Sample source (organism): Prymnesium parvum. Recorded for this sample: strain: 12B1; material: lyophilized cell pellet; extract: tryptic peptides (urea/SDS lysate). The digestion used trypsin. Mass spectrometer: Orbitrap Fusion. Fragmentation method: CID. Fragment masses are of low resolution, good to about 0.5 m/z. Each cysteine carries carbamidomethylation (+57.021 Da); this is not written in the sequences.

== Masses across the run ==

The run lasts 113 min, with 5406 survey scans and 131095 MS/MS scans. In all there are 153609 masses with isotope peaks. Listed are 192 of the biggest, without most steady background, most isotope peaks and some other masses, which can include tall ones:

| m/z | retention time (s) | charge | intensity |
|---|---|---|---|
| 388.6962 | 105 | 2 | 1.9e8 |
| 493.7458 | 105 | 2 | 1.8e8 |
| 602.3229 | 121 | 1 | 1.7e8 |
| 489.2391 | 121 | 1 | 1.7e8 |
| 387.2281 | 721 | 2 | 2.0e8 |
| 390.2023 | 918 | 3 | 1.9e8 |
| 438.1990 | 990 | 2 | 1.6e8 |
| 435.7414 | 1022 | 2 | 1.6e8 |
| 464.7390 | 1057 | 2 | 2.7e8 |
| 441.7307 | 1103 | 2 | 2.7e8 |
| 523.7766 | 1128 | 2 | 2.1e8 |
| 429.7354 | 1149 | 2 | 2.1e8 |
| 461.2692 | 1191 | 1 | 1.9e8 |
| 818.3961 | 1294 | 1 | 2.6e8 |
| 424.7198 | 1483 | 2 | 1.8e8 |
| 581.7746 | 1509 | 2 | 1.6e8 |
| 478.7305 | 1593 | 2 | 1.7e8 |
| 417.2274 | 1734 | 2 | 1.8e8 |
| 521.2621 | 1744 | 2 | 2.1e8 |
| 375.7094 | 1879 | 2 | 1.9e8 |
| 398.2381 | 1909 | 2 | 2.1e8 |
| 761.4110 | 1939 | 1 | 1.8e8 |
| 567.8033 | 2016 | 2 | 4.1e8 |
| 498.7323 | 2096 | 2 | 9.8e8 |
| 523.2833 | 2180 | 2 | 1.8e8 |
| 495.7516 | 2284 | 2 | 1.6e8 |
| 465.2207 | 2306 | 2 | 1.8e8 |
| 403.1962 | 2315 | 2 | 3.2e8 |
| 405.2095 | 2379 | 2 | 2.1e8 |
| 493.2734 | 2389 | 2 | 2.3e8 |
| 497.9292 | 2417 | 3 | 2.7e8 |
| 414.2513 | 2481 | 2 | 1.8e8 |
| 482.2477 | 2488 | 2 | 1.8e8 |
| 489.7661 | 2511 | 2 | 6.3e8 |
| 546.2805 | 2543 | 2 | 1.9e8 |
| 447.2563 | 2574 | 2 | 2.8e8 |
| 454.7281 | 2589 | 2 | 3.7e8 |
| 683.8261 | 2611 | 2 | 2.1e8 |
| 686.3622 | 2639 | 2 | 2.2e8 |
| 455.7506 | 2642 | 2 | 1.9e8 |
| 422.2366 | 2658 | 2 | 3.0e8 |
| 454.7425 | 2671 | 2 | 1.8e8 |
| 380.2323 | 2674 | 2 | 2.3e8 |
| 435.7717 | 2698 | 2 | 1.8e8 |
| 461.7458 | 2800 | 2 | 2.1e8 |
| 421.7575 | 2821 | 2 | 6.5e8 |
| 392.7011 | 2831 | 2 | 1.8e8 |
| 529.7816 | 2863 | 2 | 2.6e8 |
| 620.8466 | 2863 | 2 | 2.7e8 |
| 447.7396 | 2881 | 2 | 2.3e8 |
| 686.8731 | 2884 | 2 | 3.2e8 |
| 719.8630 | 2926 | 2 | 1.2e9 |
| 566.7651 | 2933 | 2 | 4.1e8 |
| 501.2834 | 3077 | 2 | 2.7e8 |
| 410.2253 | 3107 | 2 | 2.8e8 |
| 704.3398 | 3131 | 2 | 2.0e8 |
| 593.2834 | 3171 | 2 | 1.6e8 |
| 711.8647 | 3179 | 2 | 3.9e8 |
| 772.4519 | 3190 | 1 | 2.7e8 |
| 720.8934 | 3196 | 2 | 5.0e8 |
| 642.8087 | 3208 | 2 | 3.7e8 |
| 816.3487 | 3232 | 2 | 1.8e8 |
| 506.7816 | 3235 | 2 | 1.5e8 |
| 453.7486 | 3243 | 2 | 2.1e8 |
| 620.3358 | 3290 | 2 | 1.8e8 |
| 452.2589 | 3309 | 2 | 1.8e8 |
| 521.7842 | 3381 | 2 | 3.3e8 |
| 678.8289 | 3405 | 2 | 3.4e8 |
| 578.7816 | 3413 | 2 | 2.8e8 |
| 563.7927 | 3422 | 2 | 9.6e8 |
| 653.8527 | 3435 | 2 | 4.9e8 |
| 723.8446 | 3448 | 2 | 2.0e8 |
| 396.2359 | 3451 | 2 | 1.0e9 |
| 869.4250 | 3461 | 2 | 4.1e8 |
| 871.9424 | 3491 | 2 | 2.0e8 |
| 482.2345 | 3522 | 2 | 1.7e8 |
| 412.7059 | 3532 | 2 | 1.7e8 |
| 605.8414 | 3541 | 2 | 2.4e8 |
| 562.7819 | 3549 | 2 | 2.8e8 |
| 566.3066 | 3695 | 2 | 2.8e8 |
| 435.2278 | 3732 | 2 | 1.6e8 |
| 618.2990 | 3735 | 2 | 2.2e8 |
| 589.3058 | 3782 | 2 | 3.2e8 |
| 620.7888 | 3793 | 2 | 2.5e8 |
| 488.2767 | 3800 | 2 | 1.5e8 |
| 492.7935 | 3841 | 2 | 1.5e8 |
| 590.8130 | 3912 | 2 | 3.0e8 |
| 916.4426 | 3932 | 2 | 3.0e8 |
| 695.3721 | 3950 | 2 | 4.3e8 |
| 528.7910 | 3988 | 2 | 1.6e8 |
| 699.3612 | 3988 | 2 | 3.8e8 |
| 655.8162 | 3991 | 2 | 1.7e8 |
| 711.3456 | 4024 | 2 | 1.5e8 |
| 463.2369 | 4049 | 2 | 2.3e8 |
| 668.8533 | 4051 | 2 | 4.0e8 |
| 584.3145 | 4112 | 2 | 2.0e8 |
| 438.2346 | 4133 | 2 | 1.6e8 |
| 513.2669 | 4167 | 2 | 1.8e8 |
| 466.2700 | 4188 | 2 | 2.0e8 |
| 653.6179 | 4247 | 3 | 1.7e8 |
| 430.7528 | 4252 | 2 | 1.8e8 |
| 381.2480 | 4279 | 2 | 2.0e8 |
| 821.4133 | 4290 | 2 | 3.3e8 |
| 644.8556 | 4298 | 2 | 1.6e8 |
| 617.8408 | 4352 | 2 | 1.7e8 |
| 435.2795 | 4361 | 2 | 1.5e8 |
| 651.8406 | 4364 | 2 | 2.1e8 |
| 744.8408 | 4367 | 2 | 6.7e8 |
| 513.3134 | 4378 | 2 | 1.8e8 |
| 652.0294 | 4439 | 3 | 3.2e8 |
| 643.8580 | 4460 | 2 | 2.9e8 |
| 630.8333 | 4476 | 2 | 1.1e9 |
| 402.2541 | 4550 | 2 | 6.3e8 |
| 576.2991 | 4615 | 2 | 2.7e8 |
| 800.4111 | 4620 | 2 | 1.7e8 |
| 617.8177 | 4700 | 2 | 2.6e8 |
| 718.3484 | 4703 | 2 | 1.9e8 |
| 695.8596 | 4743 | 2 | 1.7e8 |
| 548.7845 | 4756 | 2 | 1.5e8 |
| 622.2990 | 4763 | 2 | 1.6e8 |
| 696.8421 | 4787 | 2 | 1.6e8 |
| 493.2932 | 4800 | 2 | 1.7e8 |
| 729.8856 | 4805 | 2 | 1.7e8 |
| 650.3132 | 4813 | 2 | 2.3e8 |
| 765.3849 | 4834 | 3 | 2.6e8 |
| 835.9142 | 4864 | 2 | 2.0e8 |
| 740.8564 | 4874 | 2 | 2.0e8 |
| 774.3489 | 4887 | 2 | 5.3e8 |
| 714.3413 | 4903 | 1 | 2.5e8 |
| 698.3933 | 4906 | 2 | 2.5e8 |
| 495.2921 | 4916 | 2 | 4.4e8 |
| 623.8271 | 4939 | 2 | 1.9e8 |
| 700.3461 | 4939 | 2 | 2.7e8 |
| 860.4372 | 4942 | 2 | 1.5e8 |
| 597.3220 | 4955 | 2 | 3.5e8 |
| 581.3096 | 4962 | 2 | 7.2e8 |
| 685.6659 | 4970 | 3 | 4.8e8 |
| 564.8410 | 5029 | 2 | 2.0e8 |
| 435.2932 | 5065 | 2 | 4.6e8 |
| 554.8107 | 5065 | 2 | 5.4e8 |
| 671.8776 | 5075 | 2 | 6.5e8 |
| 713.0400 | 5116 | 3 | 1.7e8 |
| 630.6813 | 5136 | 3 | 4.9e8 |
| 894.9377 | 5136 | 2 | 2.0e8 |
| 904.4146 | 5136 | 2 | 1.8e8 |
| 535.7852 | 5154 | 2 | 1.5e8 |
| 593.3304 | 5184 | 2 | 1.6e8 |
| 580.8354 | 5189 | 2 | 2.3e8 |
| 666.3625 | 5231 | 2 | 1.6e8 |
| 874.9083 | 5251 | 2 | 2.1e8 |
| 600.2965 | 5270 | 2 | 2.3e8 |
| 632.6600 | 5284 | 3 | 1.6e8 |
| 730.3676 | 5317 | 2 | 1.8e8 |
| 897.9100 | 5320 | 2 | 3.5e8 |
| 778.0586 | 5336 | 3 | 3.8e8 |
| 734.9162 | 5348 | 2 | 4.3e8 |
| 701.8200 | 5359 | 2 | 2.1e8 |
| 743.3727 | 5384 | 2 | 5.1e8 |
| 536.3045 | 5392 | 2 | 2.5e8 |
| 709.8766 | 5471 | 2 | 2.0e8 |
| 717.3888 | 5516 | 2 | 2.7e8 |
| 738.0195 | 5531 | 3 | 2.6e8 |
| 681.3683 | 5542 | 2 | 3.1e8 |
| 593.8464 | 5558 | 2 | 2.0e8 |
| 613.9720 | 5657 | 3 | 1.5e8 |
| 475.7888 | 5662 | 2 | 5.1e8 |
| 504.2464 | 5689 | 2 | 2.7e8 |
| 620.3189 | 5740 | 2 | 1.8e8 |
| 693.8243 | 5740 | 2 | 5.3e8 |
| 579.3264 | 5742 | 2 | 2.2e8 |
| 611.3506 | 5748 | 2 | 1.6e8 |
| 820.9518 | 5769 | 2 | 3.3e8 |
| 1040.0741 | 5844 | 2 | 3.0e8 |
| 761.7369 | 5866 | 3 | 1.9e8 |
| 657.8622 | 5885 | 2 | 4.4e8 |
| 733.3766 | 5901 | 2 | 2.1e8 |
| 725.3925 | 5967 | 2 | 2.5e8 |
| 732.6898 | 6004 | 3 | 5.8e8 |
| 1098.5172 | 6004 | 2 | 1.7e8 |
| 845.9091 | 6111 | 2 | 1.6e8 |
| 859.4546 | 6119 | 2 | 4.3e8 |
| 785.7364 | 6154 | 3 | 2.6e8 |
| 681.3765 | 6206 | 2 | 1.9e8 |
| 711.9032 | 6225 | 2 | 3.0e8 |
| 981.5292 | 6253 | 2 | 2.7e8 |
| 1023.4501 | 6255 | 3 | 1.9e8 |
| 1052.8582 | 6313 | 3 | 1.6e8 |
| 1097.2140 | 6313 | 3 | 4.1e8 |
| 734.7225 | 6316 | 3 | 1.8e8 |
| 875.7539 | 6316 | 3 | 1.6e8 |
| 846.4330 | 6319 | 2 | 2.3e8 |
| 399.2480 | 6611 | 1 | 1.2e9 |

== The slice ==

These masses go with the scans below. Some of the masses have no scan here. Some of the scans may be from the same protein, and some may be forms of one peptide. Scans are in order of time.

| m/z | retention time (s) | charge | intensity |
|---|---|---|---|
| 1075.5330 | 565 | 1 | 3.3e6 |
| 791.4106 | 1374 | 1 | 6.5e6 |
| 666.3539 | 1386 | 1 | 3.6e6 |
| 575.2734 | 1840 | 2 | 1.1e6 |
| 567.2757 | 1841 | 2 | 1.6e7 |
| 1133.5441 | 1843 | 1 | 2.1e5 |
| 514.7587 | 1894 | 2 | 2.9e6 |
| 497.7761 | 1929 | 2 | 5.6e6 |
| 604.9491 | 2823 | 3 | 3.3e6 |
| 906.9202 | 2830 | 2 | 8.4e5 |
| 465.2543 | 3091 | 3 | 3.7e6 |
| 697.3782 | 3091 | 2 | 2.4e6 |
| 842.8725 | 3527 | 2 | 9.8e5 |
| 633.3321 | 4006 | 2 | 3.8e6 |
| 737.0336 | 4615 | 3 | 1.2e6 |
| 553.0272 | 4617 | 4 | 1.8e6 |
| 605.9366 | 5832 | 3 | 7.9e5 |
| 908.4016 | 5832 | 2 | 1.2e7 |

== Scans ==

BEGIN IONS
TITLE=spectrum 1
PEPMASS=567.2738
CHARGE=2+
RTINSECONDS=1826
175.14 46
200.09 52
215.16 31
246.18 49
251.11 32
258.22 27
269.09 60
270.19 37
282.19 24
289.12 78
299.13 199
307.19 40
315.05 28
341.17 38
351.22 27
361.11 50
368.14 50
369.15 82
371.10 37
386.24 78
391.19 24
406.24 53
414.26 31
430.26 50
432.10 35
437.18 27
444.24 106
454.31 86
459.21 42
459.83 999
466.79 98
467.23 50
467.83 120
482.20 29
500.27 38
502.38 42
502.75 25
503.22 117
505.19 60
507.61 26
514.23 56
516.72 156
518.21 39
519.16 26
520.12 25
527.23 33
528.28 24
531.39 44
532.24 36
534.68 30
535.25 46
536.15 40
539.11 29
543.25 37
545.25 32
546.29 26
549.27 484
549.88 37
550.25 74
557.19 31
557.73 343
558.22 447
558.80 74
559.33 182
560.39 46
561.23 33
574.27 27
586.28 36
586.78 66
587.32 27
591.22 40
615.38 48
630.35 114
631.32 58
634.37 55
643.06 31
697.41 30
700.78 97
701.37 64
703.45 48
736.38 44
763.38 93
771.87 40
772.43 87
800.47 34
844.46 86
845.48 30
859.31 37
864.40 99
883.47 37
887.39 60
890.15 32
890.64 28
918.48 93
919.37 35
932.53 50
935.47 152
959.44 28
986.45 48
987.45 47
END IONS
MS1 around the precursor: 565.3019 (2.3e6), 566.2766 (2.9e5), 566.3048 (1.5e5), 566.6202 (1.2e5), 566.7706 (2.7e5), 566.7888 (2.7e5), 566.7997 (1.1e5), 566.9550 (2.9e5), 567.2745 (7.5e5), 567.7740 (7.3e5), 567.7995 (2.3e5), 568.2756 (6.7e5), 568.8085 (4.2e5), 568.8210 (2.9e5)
First choice: TPATEEVMQK - firm
Source protein: Uncharacterized protein (AB1Y20_020855, A0AB34JUR4)
Peaks accounted for:
mz,ion
406.24,y3+
482.20,b5-H2O+
500.27,b5+
505.19,y4+
516.72,y9++
558.22,prec-H2O++
634.37,y5+
763.38,y6+
859.31,b8+
864.40,y7+
918.48,y8-NH3+
919.37,y8-NH3+ 13C
935.47,y8+

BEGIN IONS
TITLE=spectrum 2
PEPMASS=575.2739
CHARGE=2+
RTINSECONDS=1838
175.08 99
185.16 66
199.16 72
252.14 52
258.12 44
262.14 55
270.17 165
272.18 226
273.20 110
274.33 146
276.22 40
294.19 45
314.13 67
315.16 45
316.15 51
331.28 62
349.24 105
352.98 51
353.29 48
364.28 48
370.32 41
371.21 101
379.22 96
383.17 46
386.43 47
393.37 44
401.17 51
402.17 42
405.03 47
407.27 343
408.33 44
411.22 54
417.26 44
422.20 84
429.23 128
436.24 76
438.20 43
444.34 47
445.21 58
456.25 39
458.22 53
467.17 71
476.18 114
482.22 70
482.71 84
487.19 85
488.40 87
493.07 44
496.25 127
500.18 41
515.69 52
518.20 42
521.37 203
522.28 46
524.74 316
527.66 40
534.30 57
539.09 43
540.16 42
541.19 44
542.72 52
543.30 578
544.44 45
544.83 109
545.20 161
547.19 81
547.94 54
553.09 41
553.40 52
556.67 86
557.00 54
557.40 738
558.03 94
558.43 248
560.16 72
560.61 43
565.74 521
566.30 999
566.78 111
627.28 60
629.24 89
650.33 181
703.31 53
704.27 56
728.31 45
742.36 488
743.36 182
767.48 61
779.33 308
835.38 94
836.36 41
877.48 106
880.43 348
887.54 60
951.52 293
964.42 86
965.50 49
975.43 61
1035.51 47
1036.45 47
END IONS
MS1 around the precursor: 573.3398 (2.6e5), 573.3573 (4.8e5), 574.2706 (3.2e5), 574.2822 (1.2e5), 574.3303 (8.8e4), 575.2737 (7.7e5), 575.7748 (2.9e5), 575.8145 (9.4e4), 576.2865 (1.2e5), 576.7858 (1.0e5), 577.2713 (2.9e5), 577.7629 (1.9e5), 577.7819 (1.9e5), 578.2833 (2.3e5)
Against scan 1, the neutral mass is about 16.00 Da heavier. Recurring here: scan 1's b5+. Shifted by that mass: that scan's y3+ to 422.20, y4+ to 521.37, y5+ to 650.33, y6+ to 779.33, y7+ to 880.43.
First choice: TPATEEVM[Oxidation]QK - firm
Source protein: Uncharacterized protein (AB1Y20_020855, A0AB34JUR4)
Peaks accounted for:
mz,ion
199.16,b2+
252.14,b3-H2O+
258.12,y2-NH3+
270.17,b3+
353.29,b4-H2O+
371.21,b4+
422.20,y3+
476.18,y8++
482.22,b5-H2O+
500.18,b5+
521.37,y4+
522.28,y4+ 13C
524.74,y9++
566.30,prec-H2O++
629.24,b6+
650.33,y5+
728.31,b7+
779.33,y6+
880.43,y7+
951.52,y8+
975.43,a9+

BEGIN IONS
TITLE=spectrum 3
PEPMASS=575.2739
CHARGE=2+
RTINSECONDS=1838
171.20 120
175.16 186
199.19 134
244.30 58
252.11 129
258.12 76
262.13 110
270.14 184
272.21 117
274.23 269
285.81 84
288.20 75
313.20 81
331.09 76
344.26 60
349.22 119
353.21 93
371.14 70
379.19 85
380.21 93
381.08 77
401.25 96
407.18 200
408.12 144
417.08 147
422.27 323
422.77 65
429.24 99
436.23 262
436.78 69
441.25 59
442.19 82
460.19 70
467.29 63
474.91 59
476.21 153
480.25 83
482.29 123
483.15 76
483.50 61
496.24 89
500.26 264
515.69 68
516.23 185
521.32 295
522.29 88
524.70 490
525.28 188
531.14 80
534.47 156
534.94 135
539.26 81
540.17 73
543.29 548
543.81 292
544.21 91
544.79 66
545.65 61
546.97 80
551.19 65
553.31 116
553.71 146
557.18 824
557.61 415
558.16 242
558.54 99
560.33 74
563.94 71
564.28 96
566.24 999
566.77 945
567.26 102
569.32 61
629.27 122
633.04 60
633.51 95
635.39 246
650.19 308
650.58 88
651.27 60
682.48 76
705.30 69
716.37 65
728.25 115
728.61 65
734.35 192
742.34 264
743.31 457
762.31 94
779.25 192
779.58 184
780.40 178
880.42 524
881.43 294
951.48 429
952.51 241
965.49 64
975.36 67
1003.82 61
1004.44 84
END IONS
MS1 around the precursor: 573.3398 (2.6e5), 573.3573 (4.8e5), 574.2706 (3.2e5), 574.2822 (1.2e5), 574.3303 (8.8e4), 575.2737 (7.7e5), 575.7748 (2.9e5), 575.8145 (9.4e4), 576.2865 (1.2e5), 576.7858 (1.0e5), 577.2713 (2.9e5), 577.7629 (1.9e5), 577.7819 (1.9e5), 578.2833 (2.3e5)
Same precursor as scan 2 and at about the same time. Recurring here: scan 2's y3+, y4+, y5+, y6+, y7+, y8+, y8++ and y9++.
First choice: TPATEEVM[Oxidation]QK - firm
Source protein: Uncharacterized protein (AB1Y20_020855, A0AB34JUR4)
Peaks accounted for:
mz,ion
171.20,a2+
199.19,b2+
252.11,b3-H2O+
258.12,y2-NH3+
270.14,b3+
353.21,b4-H2O+
371.14,b4+
422.27,y3+
476.21,y8++
482.29,b5-H2O+
500.26,b5+
521.32,y4+
522.29,y4+ 13C
524.70,y9++
566.24,prec-H2O++
629.27,b6+
650.19,y5+
762.31,y6-NH3+
779.25,y6+
880.42,y7+
881.43,y7+ 13C
951.48,y8+
952.51,y8+ 13C

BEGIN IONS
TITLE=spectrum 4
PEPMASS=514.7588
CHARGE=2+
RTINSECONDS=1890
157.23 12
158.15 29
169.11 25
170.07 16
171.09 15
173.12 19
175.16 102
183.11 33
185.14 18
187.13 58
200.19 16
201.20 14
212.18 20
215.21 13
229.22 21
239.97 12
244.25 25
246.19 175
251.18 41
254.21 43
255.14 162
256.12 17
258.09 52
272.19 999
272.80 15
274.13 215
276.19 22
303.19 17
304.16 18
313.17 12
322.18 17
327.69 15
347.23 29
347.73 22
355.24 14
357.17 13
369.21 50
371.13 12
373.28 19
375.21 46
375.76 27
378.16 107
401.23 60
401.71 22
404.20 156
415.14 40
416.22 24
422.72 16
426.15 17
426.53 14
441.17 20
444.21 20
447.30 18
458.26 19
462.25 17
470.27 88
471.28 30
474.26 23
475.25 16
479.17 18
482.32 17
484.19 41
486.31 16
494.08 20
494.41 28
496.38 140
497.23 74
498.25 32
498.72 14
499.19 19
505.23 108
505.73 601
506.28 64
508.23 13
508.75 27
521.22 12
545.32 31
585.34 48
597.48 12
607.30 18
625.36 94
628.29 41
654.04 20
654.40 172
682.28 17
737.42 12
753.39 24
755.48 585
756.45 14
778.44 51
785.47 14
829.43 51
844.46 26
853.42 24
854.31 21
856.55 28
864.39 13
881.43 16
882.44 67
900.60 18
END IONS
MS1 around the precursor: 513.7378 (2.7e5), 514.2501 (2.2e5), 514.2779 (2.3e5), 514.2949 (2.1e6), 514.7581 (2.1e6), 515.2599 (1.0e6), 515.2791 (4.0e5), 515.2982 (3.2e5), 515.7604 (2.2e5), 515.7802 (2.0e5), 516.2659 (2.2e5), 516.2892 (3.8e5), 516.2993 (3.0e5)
First choice: SWTHIGAEK - firm
Source protein: Uncharacterized protein (AB1Y20_020855, A0AB34JUR4)
Peaks accounted for:
mz,ion
246.19,a2+
258.09,y2-H2O+
274.13,b2+
276.19,y2+
375.21,b3+
378.16,y7++
404.20,y4+
505.73,prec-H2O++
625.36,b5+
654.40,y6+
753.39,b7+
755.48,y7+
756.45,y7+ 13C
882.44,b8+

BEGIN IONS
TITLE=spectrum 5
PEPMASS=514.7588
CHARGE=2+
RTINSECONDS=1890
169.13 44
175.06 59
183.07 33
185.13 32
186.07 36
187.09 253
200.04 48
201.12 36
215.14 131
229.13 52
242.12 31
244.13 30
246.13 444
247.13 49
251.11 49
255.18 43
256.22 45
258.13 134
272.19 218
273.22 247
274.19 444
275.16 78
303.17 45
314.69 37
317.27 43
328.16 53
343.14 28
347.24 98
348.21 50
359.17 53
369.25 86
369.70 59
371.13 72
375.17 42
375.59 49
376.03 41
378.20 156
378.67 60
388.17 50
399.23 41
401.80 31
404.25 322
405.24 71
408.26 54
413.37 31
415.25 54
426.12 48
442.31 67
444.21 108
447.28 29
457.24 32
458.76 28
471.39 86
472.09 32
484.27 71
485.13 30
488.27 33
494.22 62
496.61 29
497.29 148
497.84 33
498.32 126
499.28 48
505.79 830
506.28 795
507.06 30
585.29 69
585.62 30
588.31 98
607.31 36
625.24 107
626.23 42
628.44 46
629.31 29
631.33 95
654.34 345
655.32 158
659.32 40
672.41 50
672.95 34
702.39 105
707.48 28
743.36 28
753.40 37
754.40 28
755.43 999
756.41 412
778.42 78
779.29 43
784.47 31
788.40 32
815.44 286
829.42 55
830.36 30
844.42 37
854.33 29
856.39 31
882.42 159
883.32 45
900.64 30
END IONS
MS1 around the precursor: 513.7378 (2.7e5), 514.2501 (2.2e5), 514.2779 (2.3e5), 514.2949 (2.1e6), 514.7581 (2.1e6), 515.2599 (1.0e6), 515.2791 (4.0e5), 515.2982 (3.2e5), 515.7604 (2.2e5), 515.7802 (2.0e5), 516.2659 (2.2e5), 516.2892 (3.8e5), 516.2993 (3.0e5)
Same precursor as scan 4 and at about the same time. Recurring here: that scan's b3+, b5+, b7+, b8+, y4+, y6+, y7+ and y7++.
First choice: SWTHIGAEK - firm
Source protein: Uncharacterized protein (AB1Y20_020855, A0AB34JUR4)
Peaks accounted for:
mz,ion
246.13,a2+
256.22,b2-H2O+
258.13,y2-H2O+
274.19,b2+
347.24,y3+ or a3+
369.25,y7-H2O++
375.17,b3+
378.20,y7++
404.25,y4+
405.24,y4+ 13C
471.39,y8++
494.22,b4-H2O+
505.79,prec-H2O++
607.31,b5-H2O+
625.24,b5+
626.23,b5+ 13C
654.34,y6+
655.32,y6+ 13C
753.40,b7+
755.43,y7+
756.41,y7+ 13C
882.42,b8+
883.32,b8+ 13C

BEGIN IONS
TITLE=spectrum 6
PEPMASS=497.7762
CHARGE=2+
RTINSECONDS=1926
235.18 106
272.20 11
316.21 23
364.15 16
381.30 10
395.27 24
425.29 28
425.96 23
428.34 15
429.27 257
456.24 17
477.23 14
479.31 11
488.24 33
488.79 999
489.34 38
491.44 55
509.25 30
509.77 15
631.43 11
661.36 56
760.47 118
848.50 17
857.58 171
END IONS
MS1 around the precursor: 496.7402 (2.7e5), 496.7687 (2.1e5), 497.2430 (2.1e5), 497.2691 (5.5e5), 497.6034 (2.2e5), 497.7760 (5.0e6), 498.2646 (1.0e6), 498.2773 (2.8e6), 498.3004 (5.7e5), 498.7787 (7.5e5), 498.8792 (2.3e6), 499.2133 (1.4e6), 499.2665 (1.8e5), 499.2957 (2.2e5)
First choice: HPVALLGCK - firm
Source protein: Uncharacterized protein (AB1Y20_020855, A0AB34JUR4)
Peaks accounted for:
mz,ion
235.18,b2+
316.21,b3-H2O+
364.15,y3+
429.27,y8++
488.79,prec-H2O++
631.43,b6+
661.36,y6+
760.47,y7+
848.50,b8+
857.58,y8+

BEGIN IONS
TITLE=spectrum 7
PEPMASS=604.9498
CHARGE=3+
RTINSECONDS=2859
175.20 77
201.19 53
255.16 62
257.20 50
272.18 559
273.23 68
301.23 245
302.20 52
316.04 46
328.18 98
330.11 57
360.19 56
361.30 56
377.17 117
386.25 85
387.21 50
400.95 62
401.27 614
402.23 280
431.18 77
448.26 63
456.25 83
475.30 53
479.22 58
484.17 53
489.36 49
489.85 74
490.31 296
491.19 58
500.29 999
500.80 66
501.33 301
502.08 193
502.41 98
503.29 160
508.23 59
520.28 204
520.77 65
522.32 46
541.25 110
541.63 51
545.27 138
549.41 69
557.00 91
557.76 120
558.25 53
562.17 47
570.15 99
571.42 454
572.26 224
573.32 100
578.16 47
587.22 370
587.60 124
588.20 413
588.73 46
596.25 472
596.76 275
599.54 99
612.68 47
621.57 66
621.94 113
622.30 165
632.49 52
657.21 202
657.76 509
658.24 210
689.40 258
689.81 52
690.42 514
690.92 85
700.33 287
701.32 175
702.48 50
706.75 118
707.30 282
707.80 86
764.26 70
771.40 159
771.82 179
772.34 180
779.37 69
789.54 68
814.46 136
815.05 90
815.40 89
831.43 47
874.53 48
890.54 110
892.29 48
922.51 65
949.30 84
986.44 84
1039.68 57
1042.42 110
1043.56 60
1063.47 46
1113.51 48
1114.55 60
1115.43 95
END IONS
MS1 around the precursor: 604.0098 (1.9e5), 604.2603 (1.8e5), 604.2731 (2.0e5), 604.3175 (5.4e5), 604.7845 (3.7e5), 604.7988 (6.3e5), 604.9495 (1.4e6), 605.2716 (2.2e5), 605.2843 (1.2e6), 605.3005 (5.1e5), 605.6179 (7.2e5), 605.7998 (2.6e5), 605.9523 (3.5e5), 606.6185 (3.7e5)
First choice: KQPESDEPMAEAVEPR - firm
Source protein: Uncharacterized protein (AB1Y20_020855, A0AB34JUR4)
Peaks accounted for:
mz,ion
175.20,y1+
255.16,y2-NH3+
257.20,b2+
272.18,y2+
386.25,y7++
401.27,y3+
456.25,b8++
500.29,y4+
571.42,y5+
572.26,y5+ 13C
621.94,b11++
657.76,b12++
700.33,y6+
707.30,b13++
771.40,y7+
814.46,b7+
1042.42,b9+
1043.56,b9+ 13C
1113.51,b10+

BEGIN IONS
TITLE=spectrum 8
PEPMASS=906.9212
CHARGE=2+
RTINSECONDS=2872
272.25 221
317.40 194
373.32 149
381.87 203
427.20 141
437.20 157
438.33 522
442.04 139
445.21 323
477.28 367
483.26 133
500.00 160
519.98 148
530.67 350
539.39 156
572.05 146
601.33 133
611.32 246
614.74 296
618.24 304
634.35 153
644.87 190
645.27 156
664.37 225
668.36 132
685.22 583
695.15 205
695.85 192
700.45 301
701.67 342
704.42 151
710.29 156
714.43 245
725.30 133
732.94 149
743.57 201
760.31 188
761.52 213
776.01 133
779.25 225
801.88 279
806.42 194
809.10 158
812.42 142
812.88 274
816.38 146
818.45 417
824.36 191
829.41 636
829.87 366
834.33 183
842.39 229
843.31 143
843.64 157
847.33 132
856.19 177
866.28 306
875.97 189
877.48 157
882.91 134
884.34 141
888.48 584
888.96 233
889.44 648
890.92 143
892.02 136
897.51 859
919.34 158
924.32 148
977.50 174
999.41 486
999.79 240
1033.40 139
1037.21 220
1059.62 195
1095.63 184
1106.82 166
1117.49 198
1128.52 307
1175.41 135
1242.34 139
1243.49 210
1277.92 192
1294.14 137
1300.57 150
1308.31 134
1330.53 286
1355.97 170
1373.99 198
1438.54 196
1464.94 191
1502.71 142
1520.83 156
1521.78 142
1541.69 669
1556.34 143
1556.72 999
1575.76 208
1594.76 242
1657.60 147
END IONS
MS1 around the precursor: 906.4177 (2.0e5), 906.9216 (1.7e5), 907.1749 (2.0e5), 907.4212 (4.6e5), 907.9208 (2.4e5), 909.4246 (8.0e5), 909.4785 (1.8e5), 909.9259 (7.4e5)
First choice: KQPESDEPMAEAVEPR - firm
Source protein: Uncharacterized protein (AB1Y20_020855, A0AB34JUR4)
Peaks accounted for:
mz,ion
272.25,y2+
483.26,b4+
668.36,b6-NH3+
685.22,b6+
700.45,y6+
897.51,prec-H2O++
999.41,y9+
1128.52,y10+
1242.34,b11+
1243.49,y11+
1330.53,y12+
1541.69,b14+
1556.72,y14+

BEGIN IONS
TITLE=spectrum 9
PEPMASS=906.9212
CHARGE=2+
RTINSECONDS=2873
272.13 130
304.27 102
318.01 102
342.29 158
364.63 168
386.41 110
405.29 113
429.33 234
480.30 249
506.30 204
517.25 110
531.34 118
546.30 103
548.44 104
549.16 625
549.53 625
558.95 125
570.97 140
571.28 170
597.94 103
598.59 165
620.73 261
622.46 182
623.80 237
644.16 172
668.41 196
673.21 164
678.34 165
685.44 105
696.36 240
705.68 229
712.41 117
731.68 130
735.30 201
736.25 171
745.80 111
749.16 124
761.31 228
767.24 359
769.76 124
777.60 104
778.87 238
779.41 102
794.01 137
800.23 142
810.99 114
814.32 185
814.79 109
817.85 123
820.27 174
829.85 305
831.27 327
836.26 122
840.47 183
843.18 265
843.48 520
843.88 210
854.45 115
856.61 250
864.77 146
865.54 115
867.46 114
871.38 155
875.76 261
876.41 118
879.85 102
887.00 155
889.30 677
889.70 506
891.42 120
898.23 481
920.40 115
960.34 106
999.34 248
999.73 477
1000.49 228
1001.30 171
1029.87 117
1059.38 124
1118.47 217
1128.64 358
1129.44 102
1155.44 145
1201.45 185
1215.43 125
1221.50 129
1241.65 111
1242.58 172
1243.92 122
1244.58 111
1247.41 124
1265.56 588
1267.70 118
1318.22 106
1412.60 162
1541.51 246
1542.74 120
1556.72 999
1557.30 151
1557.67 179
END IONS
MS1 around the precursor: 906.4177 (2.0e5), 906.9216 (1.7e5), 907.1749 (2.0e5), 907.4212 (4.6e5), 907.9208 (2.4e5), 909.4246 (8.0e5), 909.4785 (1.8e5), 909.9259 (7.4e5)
Same precursor as scan 8 and at about the same time. Shared peaks include scan 8's b6+, b11+, b14+, y2+, y9+, y10+ and y14+.
First choice: KQPESDEPMAEAVEPR - firm
Source protein: Uncharacterized protein (AB1Y20_020855, A0AB34JUR4)
Peaks accounted for:
mz,ion
272.13,y2+
571.28,y5+
668.41,b6-NH3+
685.44,b6+
778.87,y14++
814.32,b7+
843.18,y15++
898.23,prec-H2O++
999.73,y9+
1128.64,y10+
1242.58,b11+
1412.60,b13+
1541.51,b14+
1556.72,y14+

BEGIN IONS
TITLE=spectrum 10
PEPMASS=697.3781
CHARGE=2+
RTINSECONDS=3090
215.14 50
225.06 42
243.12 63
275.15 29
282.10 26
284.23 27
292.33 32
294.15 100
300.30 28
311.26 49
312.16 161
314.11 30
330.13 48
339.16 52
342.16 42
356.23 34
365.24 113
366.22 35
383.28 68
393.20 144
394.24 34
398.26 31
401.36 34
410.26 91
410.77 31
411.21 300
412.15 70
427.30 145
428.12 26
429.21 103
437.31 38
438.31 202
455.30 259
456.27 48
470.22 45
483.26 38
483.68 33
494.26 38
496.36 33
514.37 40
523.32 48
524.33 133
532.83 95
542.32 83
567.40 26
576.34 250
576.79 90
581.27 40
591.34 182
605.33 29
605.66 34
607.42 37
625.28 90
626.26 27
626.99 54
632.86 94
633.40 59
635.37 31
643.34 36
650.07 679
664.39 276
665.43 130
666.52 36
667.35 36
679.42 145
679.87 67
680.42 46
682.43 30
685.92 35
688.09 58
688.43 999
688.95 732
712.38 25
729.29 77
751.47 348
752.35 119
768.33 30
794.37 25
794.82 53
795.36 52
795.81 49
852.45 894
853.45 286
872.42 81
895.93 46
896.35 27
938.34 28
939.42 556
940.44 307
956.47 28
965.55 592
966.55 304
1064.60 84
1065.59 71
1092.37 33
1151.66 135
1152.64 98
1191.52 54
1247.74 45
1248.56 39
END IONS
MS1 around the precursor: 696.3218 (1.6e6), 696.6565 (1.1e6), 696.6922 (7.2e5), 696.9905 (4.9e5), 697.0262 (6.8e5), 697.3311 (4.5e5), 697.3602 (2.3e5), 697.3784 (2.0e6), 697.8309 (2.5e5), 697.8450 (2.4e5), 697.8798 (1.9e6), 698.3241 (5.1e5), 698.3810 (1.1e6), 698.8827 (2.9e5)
First choice: ELSVITSPEYKK - firm
Source protein: Uncharacterized protein (AB1Y20_020855, A0AB34JUR4)
Peaks accounted for:
mz,ion
215.14,a2+
225.06,b2-H2O+
243.12,b2+
275.15,y2+
312.16,b3-H2O+
330.13,b3+
401.36,a4+
411.21,b4-H2O+
412.15,b4-H2O+ 13C
429.21,b4+
438.31,y3+
514.37,a5+
524.33,b5-H2O+
532.83,y9++
542.32,b5+
567.40,y4+
576.34,y10++
625.28,b6-H2O+
626.26,b6-H2O+ 13C
632.86,y11++
643.34,b6+
664.39,y5+
665.43,y5+ 13C
688.43,prec-H2O++
712.38,b7-H2O+
751.47,y6+
752.35,y6+ 13C
852.45,y7+
853.45,y7+ 13C
956.47,b9+
965.55,y8+
966.55,y8+ 13C
1064.60,y9+
1065.59,y9+ 13C
1151.66,y10+
1152.64,y10+ 13C

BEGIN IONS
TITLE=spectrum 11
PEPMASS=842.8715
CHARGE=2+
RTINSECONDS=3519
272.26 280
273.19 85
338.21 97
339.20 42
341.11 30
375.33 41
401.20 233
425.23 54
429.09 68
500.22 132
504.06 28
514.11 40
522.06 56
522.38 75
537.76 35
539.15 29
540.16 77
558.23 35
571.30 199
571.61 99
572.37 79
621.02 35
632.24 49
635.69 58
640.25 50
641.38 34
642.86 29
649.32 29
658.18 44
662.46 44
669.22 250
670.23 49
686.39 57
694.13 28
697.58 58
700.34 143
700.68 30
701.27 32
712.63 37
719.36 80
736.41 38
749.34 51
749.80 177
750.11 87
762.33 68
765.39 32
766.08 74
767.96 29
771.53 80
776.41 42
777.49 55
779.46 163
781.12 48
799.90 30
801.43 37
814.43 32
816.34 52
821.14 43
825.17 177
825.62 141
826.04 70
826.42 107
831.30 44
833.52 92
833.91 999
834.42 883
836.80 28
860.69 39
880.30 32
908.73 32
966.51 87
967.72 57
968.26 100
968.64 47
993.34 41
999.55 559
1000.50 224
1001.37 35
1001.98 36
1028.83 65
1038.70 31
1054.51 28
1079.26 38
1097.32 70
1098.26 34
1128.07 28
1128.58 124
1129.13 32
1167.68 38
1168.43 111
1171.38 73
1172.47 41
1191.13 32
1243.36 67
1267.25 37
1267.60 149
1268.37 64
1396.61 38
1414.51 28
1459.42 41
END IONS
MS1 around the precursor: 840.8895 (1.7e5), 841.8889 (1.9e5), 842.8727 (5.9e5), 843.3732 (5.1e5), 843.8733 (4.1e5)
Compared with scan 7, the neutral mass is about 128.10 Da lighter. Recurring here: scan 7's y2+, y3+, y5+, y6+ and y7+. Moved by the same mass: that scan's b7+ to 686.39 (b6+ here).
First choice: QPESDEPMAEAVEPR - firm
Source protein: Uncharacterized protein (AB1Y20_020855, A0AB34JUR4)
Peaks accounted for:
mz,ion
272.26,y2+
338.21,b3-NH3+
401.20,y3+
425.23,b4-NH3+
500.22,y4+ or y9++
539.15,b5-H2O+
540.16,b5-NH3+
571.30,y5+
669.22,b6-NH3+
670.23,b6-NH3+ 13C
686.39,b6+
700.34,y6+
765.39,b7-H2O+
771.53,y7+
833.91,prec-H2O++
999.55,y9+
1000.50,y9+ 13C
1128.58,y10+
1168.43,b11-NH3+
1267.60,b12-NH3+
1396.61,b13-NH3+

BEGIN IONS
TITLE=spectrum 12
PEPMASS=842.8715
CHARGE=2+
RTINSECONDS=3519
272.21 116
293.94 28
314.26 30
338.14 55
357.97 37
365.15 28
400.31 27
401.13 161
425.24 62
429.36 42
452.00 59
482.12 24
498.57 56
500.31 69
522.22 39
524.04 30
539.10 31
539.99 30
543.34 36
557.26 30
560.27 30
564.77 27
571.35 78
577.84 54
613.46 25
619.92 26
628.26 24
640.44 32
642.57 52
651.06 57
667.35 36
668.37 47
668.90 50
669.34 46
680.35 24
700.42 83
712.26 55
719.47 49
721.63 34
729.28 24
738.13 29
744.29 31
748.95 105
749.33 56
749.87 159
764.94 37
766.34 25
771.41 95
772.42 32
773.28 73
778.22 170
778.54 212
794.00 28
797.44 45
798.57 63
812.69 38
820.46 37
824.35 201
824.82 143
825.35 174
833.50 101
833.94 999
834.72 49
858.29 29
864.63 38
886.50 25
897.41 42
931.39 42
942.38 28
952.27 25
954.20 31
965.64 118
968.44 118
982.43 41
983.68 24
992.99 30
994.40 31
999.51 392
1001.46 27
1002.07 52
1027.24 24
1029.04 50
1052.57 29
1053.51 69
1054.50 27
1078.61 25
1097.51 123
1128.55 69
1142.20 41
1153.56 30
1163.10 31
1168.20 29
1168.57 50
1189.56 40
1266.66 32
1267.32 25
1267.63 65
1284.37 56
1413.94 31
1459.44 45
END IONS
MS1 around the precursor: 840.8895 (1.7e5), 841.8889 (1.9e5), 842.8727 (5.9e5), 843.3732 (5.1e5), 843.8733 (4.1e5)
The same precursor as scan 11 and at about the same time. Shared peaks include that scan's y2+, y3+, y5+, y6+, y7+, y9+ and y10+.
First choice: QPESDEPMAEAVEPR - firm
Source protein: Uncharacterized protein (AB1Y20_020855, A0AB34JUR4)
Peaks accounted for:
mz,ion
272.21,y2+
338.14,b3-NH3+
401.13,y3+
425.24,b4-NH3+
500.31,y4+
557.26,b5+
571.35,y5+
668.37,b6-H2O+
700.42,y6+
766.34,b7-NH3+
771.41,y7+
772.42,y7+ 13C
833.94,prec-H2O++
897.41,b8-NH3+
968.44,b9-NH3+
982.43,y9-NH3+
999.51,y9+
1097.51,b10-NH3+
1128.55,y10+
1267.63,b12-NH3+

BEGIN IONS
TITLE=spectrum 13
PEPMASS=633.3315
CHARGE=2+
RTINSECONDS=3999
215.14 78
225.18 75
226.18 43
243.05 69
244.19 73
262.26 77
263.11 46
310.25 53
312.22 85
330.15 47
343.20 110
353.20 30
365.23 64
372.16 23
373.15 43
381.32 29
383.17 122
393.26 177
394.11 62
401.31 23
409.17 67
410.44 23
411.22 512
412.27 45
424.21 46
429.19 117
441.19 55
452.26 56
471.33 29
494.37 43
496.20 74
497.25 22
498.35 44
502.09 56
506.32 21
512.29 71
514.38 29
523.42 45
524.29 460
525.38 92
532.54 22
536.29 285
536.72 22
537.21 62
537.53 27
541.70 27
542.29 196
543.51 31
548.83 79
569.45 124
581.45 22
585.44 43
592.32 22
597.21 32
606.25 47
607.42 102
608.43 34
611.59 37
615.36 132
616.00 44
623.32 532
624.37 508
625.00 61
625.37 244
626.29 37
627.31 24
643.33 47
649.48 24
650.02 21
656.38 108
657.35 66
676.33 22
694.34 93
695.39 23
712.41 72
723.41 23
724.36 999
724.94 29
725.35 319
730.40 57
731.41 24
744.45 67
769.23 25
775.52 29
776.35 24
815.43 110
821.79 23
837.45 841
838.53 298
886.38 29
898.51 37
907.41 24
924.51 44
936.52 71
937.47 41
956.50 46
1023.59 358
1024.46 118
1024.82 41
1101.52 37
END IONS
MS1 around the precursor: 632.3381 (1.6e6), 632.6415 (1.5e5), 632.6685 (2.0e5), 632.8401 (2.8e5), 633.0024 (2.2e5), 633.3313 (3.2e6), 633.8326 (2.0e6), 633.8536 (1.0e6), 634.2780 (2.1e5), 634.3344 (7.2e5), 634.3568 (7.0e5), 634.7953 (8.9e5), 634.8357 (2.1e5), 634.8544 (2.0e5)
Compared with scan 10, this peptide measures about 128.09 Da lighter. Recurring here: scan 10's b2+, b3+, b4+, b5+, b6+ and b9+. Shifted by that mass: scan 10's y3+ to 310.25 (y2+ here), y5+ to 536.29 (y4+ here), y6+ to 623.32 (y5+ here), y7+ to 724.36 (y6+ here), y8+ to 837.45 (y7+ here).
First choice: ELSVITSPEYK - firm
Source protein: Uncharacterized protein (AB1Y20_020855, A0AB34JUR4)
Peaks accounted for:
mz,ion
215.14,a2+
225.18,b2-H2O+
243.05,b2+
310.25,y2+
312.22,b3-H2O+ or y5++
330.15,b3+
401.31,a4+
411.22,b4-H2O+
412.27,b4-H2O+ 13C
429.19,b4+
524.29,b5-H2O+
525.38,b5-H2O+ 13C
536.29,y4+
542.29,b5+
606.25,y5-NH3+
615.36,a6+
623.32,y5+
643.33,b6+
712.41,b7-H2O+
724.36,y6+
730.40,b7+
731.41,b7+ 13C
837.45,y7+
838.53,y7+ 13C
936.52,y8+
937.47,y8+ 13C
956.50,b9+
1023.59,y9+
1024.46,y9+ 13C
1101.52,b10-H2O+

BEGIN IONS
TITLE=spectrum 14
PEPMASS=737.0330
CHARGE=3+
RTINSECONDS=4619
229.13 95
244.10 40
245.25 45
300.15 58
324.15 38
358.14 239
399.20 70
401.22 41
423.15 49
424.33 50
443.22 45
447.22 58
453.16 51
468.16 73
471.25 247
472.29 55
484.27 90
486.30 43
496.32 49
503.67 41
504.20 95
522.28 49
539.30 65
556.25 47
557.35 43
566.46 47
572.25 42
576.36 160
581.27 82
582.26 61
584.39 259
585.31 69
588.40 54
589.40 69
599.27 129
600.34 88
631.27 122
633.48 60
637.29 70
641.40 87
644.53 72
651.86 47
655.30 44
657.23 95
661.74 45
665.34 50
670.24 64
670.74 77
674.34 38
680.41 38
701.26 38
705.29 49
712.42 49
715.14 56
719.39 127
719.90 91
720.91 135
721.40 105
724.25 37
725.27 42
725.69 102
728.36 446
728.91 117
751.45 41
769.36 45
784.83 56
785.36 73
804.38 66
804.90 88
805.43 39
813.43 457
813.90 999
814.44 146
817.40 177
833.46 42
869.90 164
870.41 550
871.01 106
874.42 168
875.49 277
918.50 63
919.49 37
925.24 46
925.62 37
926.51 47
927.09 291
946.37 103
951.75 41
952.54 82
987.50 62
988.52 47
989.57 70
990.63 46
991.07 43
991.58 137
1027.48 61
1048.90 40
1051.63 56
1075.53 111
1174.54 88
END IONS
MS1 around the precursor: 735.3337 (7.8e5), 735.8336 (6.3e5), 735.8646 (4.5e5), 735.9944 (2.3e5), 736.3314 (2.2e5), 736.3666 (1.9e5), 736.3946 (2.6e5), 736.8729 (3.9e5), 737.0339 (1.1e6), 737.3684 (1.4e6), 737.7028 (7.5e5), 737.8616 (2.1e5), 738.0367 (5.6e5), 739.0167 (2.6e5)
First choice: LDELLGQTYGIGLHHDQSGR - firm
Source protein: Uncharacterized protein (AB1Y20_020855, A0AB34JUR4)
Peaks accounted for:
mz,ion
229.13,b2+
358.14,b3+
447.22,y4+
471.25,b4+
472.29,b4+ 13C
584.39,b5+
585.31,b5+ 13C
631.27,b17+++ or b12++
641.40,b6+
720.91,y13++
769.36,b7+
813.43,y15++
869.90,y16++
926.51,y17++
946.37,b17++
991.07,y18++

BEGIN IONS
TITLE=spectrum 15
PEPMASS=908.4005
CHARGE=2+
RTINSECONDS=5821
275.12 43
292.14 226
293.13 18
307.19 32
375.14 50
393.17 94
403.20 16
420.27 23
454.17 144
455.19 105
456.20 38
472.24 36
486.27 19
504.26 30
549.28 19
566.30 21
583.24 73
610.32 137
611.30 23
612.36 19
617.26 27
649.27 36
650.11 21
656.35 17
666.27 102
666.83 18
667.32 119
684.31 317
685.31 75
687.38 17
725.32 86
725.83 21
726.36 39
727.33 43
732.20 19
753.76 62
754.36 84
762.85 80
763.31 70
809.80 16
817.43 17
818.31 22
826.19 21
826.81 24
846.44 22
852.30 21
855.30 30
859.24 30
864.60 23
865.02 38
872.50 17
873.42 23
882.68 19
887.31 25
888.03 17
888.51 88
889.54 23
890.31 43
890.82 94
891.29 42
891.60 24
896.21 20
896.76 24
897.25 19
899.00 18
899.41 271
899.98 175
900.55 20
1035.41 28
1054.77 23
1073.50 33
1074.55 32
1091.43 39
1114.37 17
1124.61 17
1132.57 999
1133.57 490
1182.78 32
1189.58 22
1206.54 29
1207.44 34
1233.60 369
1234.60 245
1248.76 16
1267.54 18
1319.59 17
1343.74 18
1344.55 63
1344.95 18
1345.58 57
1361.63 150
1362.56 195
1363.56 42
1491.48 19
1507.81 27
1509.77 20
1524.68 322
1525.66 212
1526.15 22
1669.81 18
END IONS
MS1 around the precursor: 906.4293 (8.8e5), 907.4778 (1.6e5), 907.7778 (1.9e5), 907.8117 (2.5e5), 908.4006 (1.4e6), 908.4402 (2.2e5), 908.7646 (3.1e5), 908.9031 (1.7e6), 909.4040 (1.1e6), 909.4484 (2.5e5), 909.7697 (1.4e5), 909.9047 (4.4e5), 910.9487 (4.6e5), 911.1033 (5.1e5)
First choice: YQYQTPFYDGVFCK - firm
Source protein: Uncharacterized protein (AB1Y20_020855, A0AB34JUR4)
Peaks accounted for:
mz,ion
275.12,b2-NH3+
292.14,b2+
307.19,y2+
454.17,y3+
455.19,b3+
456.20,b3+ 13C
566.30,b4-NH3+
583.24,b4+
610.32,y5+
611.30,y5+ 13C
617.26,y10++
666.27,b5-H2O+
667.32,b5-NH3+
684.31,b5+
685.31,b5+ 13C
725.32,y6+
762.85,y12++
763.31,b6-H2O+
888.51,y7+
889.54,y7+ 13C
899.41,prec-H2O++
1035.41,y8+
1073.50,b8-H2O+
1091.43,b8+
1132.57,y9+
1133.57,y9+ 13C
1189.58,b9-NH3+
1206.54,b9+
1233.60,y10+
1234.60,y10+ 13C
1361.63,y11+
1362.56,b11+
1363.56,b11+ 13C
1509.77,b12+
1524.68,y12+
1525.66,y12+ 13C

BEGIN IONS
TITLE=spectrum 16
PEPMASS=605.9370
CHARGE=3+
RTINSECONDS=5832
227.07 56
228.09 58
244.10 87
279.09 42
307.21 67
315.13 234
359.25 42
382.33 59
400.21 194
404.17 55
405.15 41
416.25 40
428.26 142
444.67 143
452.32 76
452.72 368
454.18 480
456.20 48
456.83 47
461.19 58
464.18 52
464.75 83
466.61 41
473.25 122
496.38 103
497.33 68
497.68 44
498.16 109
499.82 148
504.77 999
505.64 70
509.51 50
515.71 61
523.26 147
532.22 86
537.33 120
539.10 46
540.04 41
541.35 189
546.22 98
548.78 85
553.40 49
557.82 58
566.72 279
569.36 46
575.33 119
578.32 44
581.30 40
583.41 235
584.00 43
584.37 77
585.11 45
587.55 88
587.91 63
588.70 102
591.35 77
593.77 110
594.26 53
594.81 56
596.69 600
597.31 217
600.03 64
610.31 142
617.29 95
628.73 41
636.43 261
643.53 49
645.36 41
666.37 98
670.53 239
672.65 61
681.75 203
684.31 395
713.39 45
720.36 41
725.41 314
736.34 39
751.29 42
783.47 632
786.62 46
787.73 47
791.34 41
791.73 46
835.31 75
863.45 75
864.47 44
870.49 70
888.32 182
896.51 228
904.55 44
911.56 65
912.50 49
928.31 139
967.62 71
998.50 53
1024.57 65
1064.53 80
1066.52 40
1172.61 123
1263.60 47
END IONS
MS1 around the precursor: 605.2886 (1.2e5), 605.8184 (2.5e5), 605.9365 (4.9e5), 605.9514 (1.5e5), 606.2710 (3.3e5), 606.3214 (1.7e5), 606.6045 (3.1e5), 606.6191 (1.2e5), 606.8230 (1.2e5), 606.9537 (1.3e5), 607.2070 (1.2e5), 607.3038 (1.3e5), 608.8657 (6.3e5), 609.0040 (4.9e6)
The same neutral mass as scan 15, at another charge and at about the same time. Recurring here: scan 15's b4+, b5+, y2+, y3+, y5+, y6+, y7+ and y10++.
First choice: YQYQTPFYDGVFCK - firm
Source protein: Uncharacterized protein (AB1Y20_020855, A0AB34JUR4)
Peaks accounted for:
mz,ion
307.21,y2+
444.67,y7++
454.18,y3+
464.75,b7++
537.33,b8-H2O++
546.22,b8++
553.40,y4+
566.72,y9++
583.41,b4+
610.31,y5+
617.29,y10++
666.37,b5-H2O+
681.75,b11++ or y11++
684.31,b5+
725.41,y6+
888.32,y7+
928.31,b7+
1263.60,b10+

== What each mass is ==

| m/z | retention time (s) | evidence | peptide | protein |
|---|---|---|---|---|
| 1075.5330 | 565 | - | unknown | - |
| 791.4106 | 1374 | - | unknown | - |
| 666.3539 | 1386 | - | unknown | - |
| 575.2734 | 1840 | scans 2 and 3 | TPATEEVM[Oxidation]QK | Uncharacterized protein (A0AB34JUR4) |
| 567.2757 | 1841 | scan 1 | TPATEEVMQK | Uncharacterized protein (A0AB34JUR4) |
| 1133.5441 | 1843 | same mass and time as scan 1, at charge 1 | TPATEEVMQK | Uncharacterized protein (A0AB34JUR4) |
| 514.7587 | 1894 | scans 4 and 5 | SWTHIGAEK | Uncharacterized protein (A0AB34JUR4) |
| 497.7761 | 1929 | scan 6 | HPVALLGCK | Uncharacterized protein (A0AB34JUR4) |
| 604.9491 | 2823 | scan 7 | KQPESDEPMAEAVEPR | Uncharacterized protein (A0AB34JUR4) |
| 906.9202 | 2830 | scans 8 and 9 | KQPESDEPMAEAVEPR | Uncharacterized protein (A0AB34JUR4) |
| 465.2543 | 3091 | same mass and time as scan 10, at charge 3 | ELSVITSPEYKK | Uncharacterized protein (A0AB34JUR4) |
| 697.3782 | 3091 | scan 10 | ELSVITSPEYKK | Uncharacterized protein (A0AB34JUR4) |
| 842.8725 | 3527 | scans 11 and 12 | QPESDEPMAEAVEPR | Uncharacterized protein (A0AB34JUR4) |
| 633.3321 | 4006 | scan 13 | ELSVITSPEYK | Uncharacterized protein (A0AB34JUR4) |
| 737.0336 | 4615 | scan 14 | LDELLGQTYGIGLHHDQSGR | Uncharacterized protein (A0AB34JUR4) |
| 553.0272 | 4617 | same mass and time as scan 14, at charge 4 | LDELLGQTYGIGLHHDQSGR | Uncharacterized protein (A0AB34JUR4) |
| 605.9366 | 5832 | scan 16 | YQYQTPFYDGVFCK | Uncharacterized protein (A0AB34JUR4) |
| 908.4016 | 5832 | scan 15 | YQYQTPFYDGVFCK | Uncharacterized protein (A0AB34JUR4) |

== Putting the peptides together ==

- Scans 1, 2, 3, 4, 5, 6, 7, 8, 9, 10, 11, 12, 13, 14, 15 and 16: 9 peptides of Uncharacterized protein (AB1Y20_020855, A0AB34JUR4). These scans cover residues 5-30, 79-90, 97-125, 154-162 and 473-486 of its 616 residues.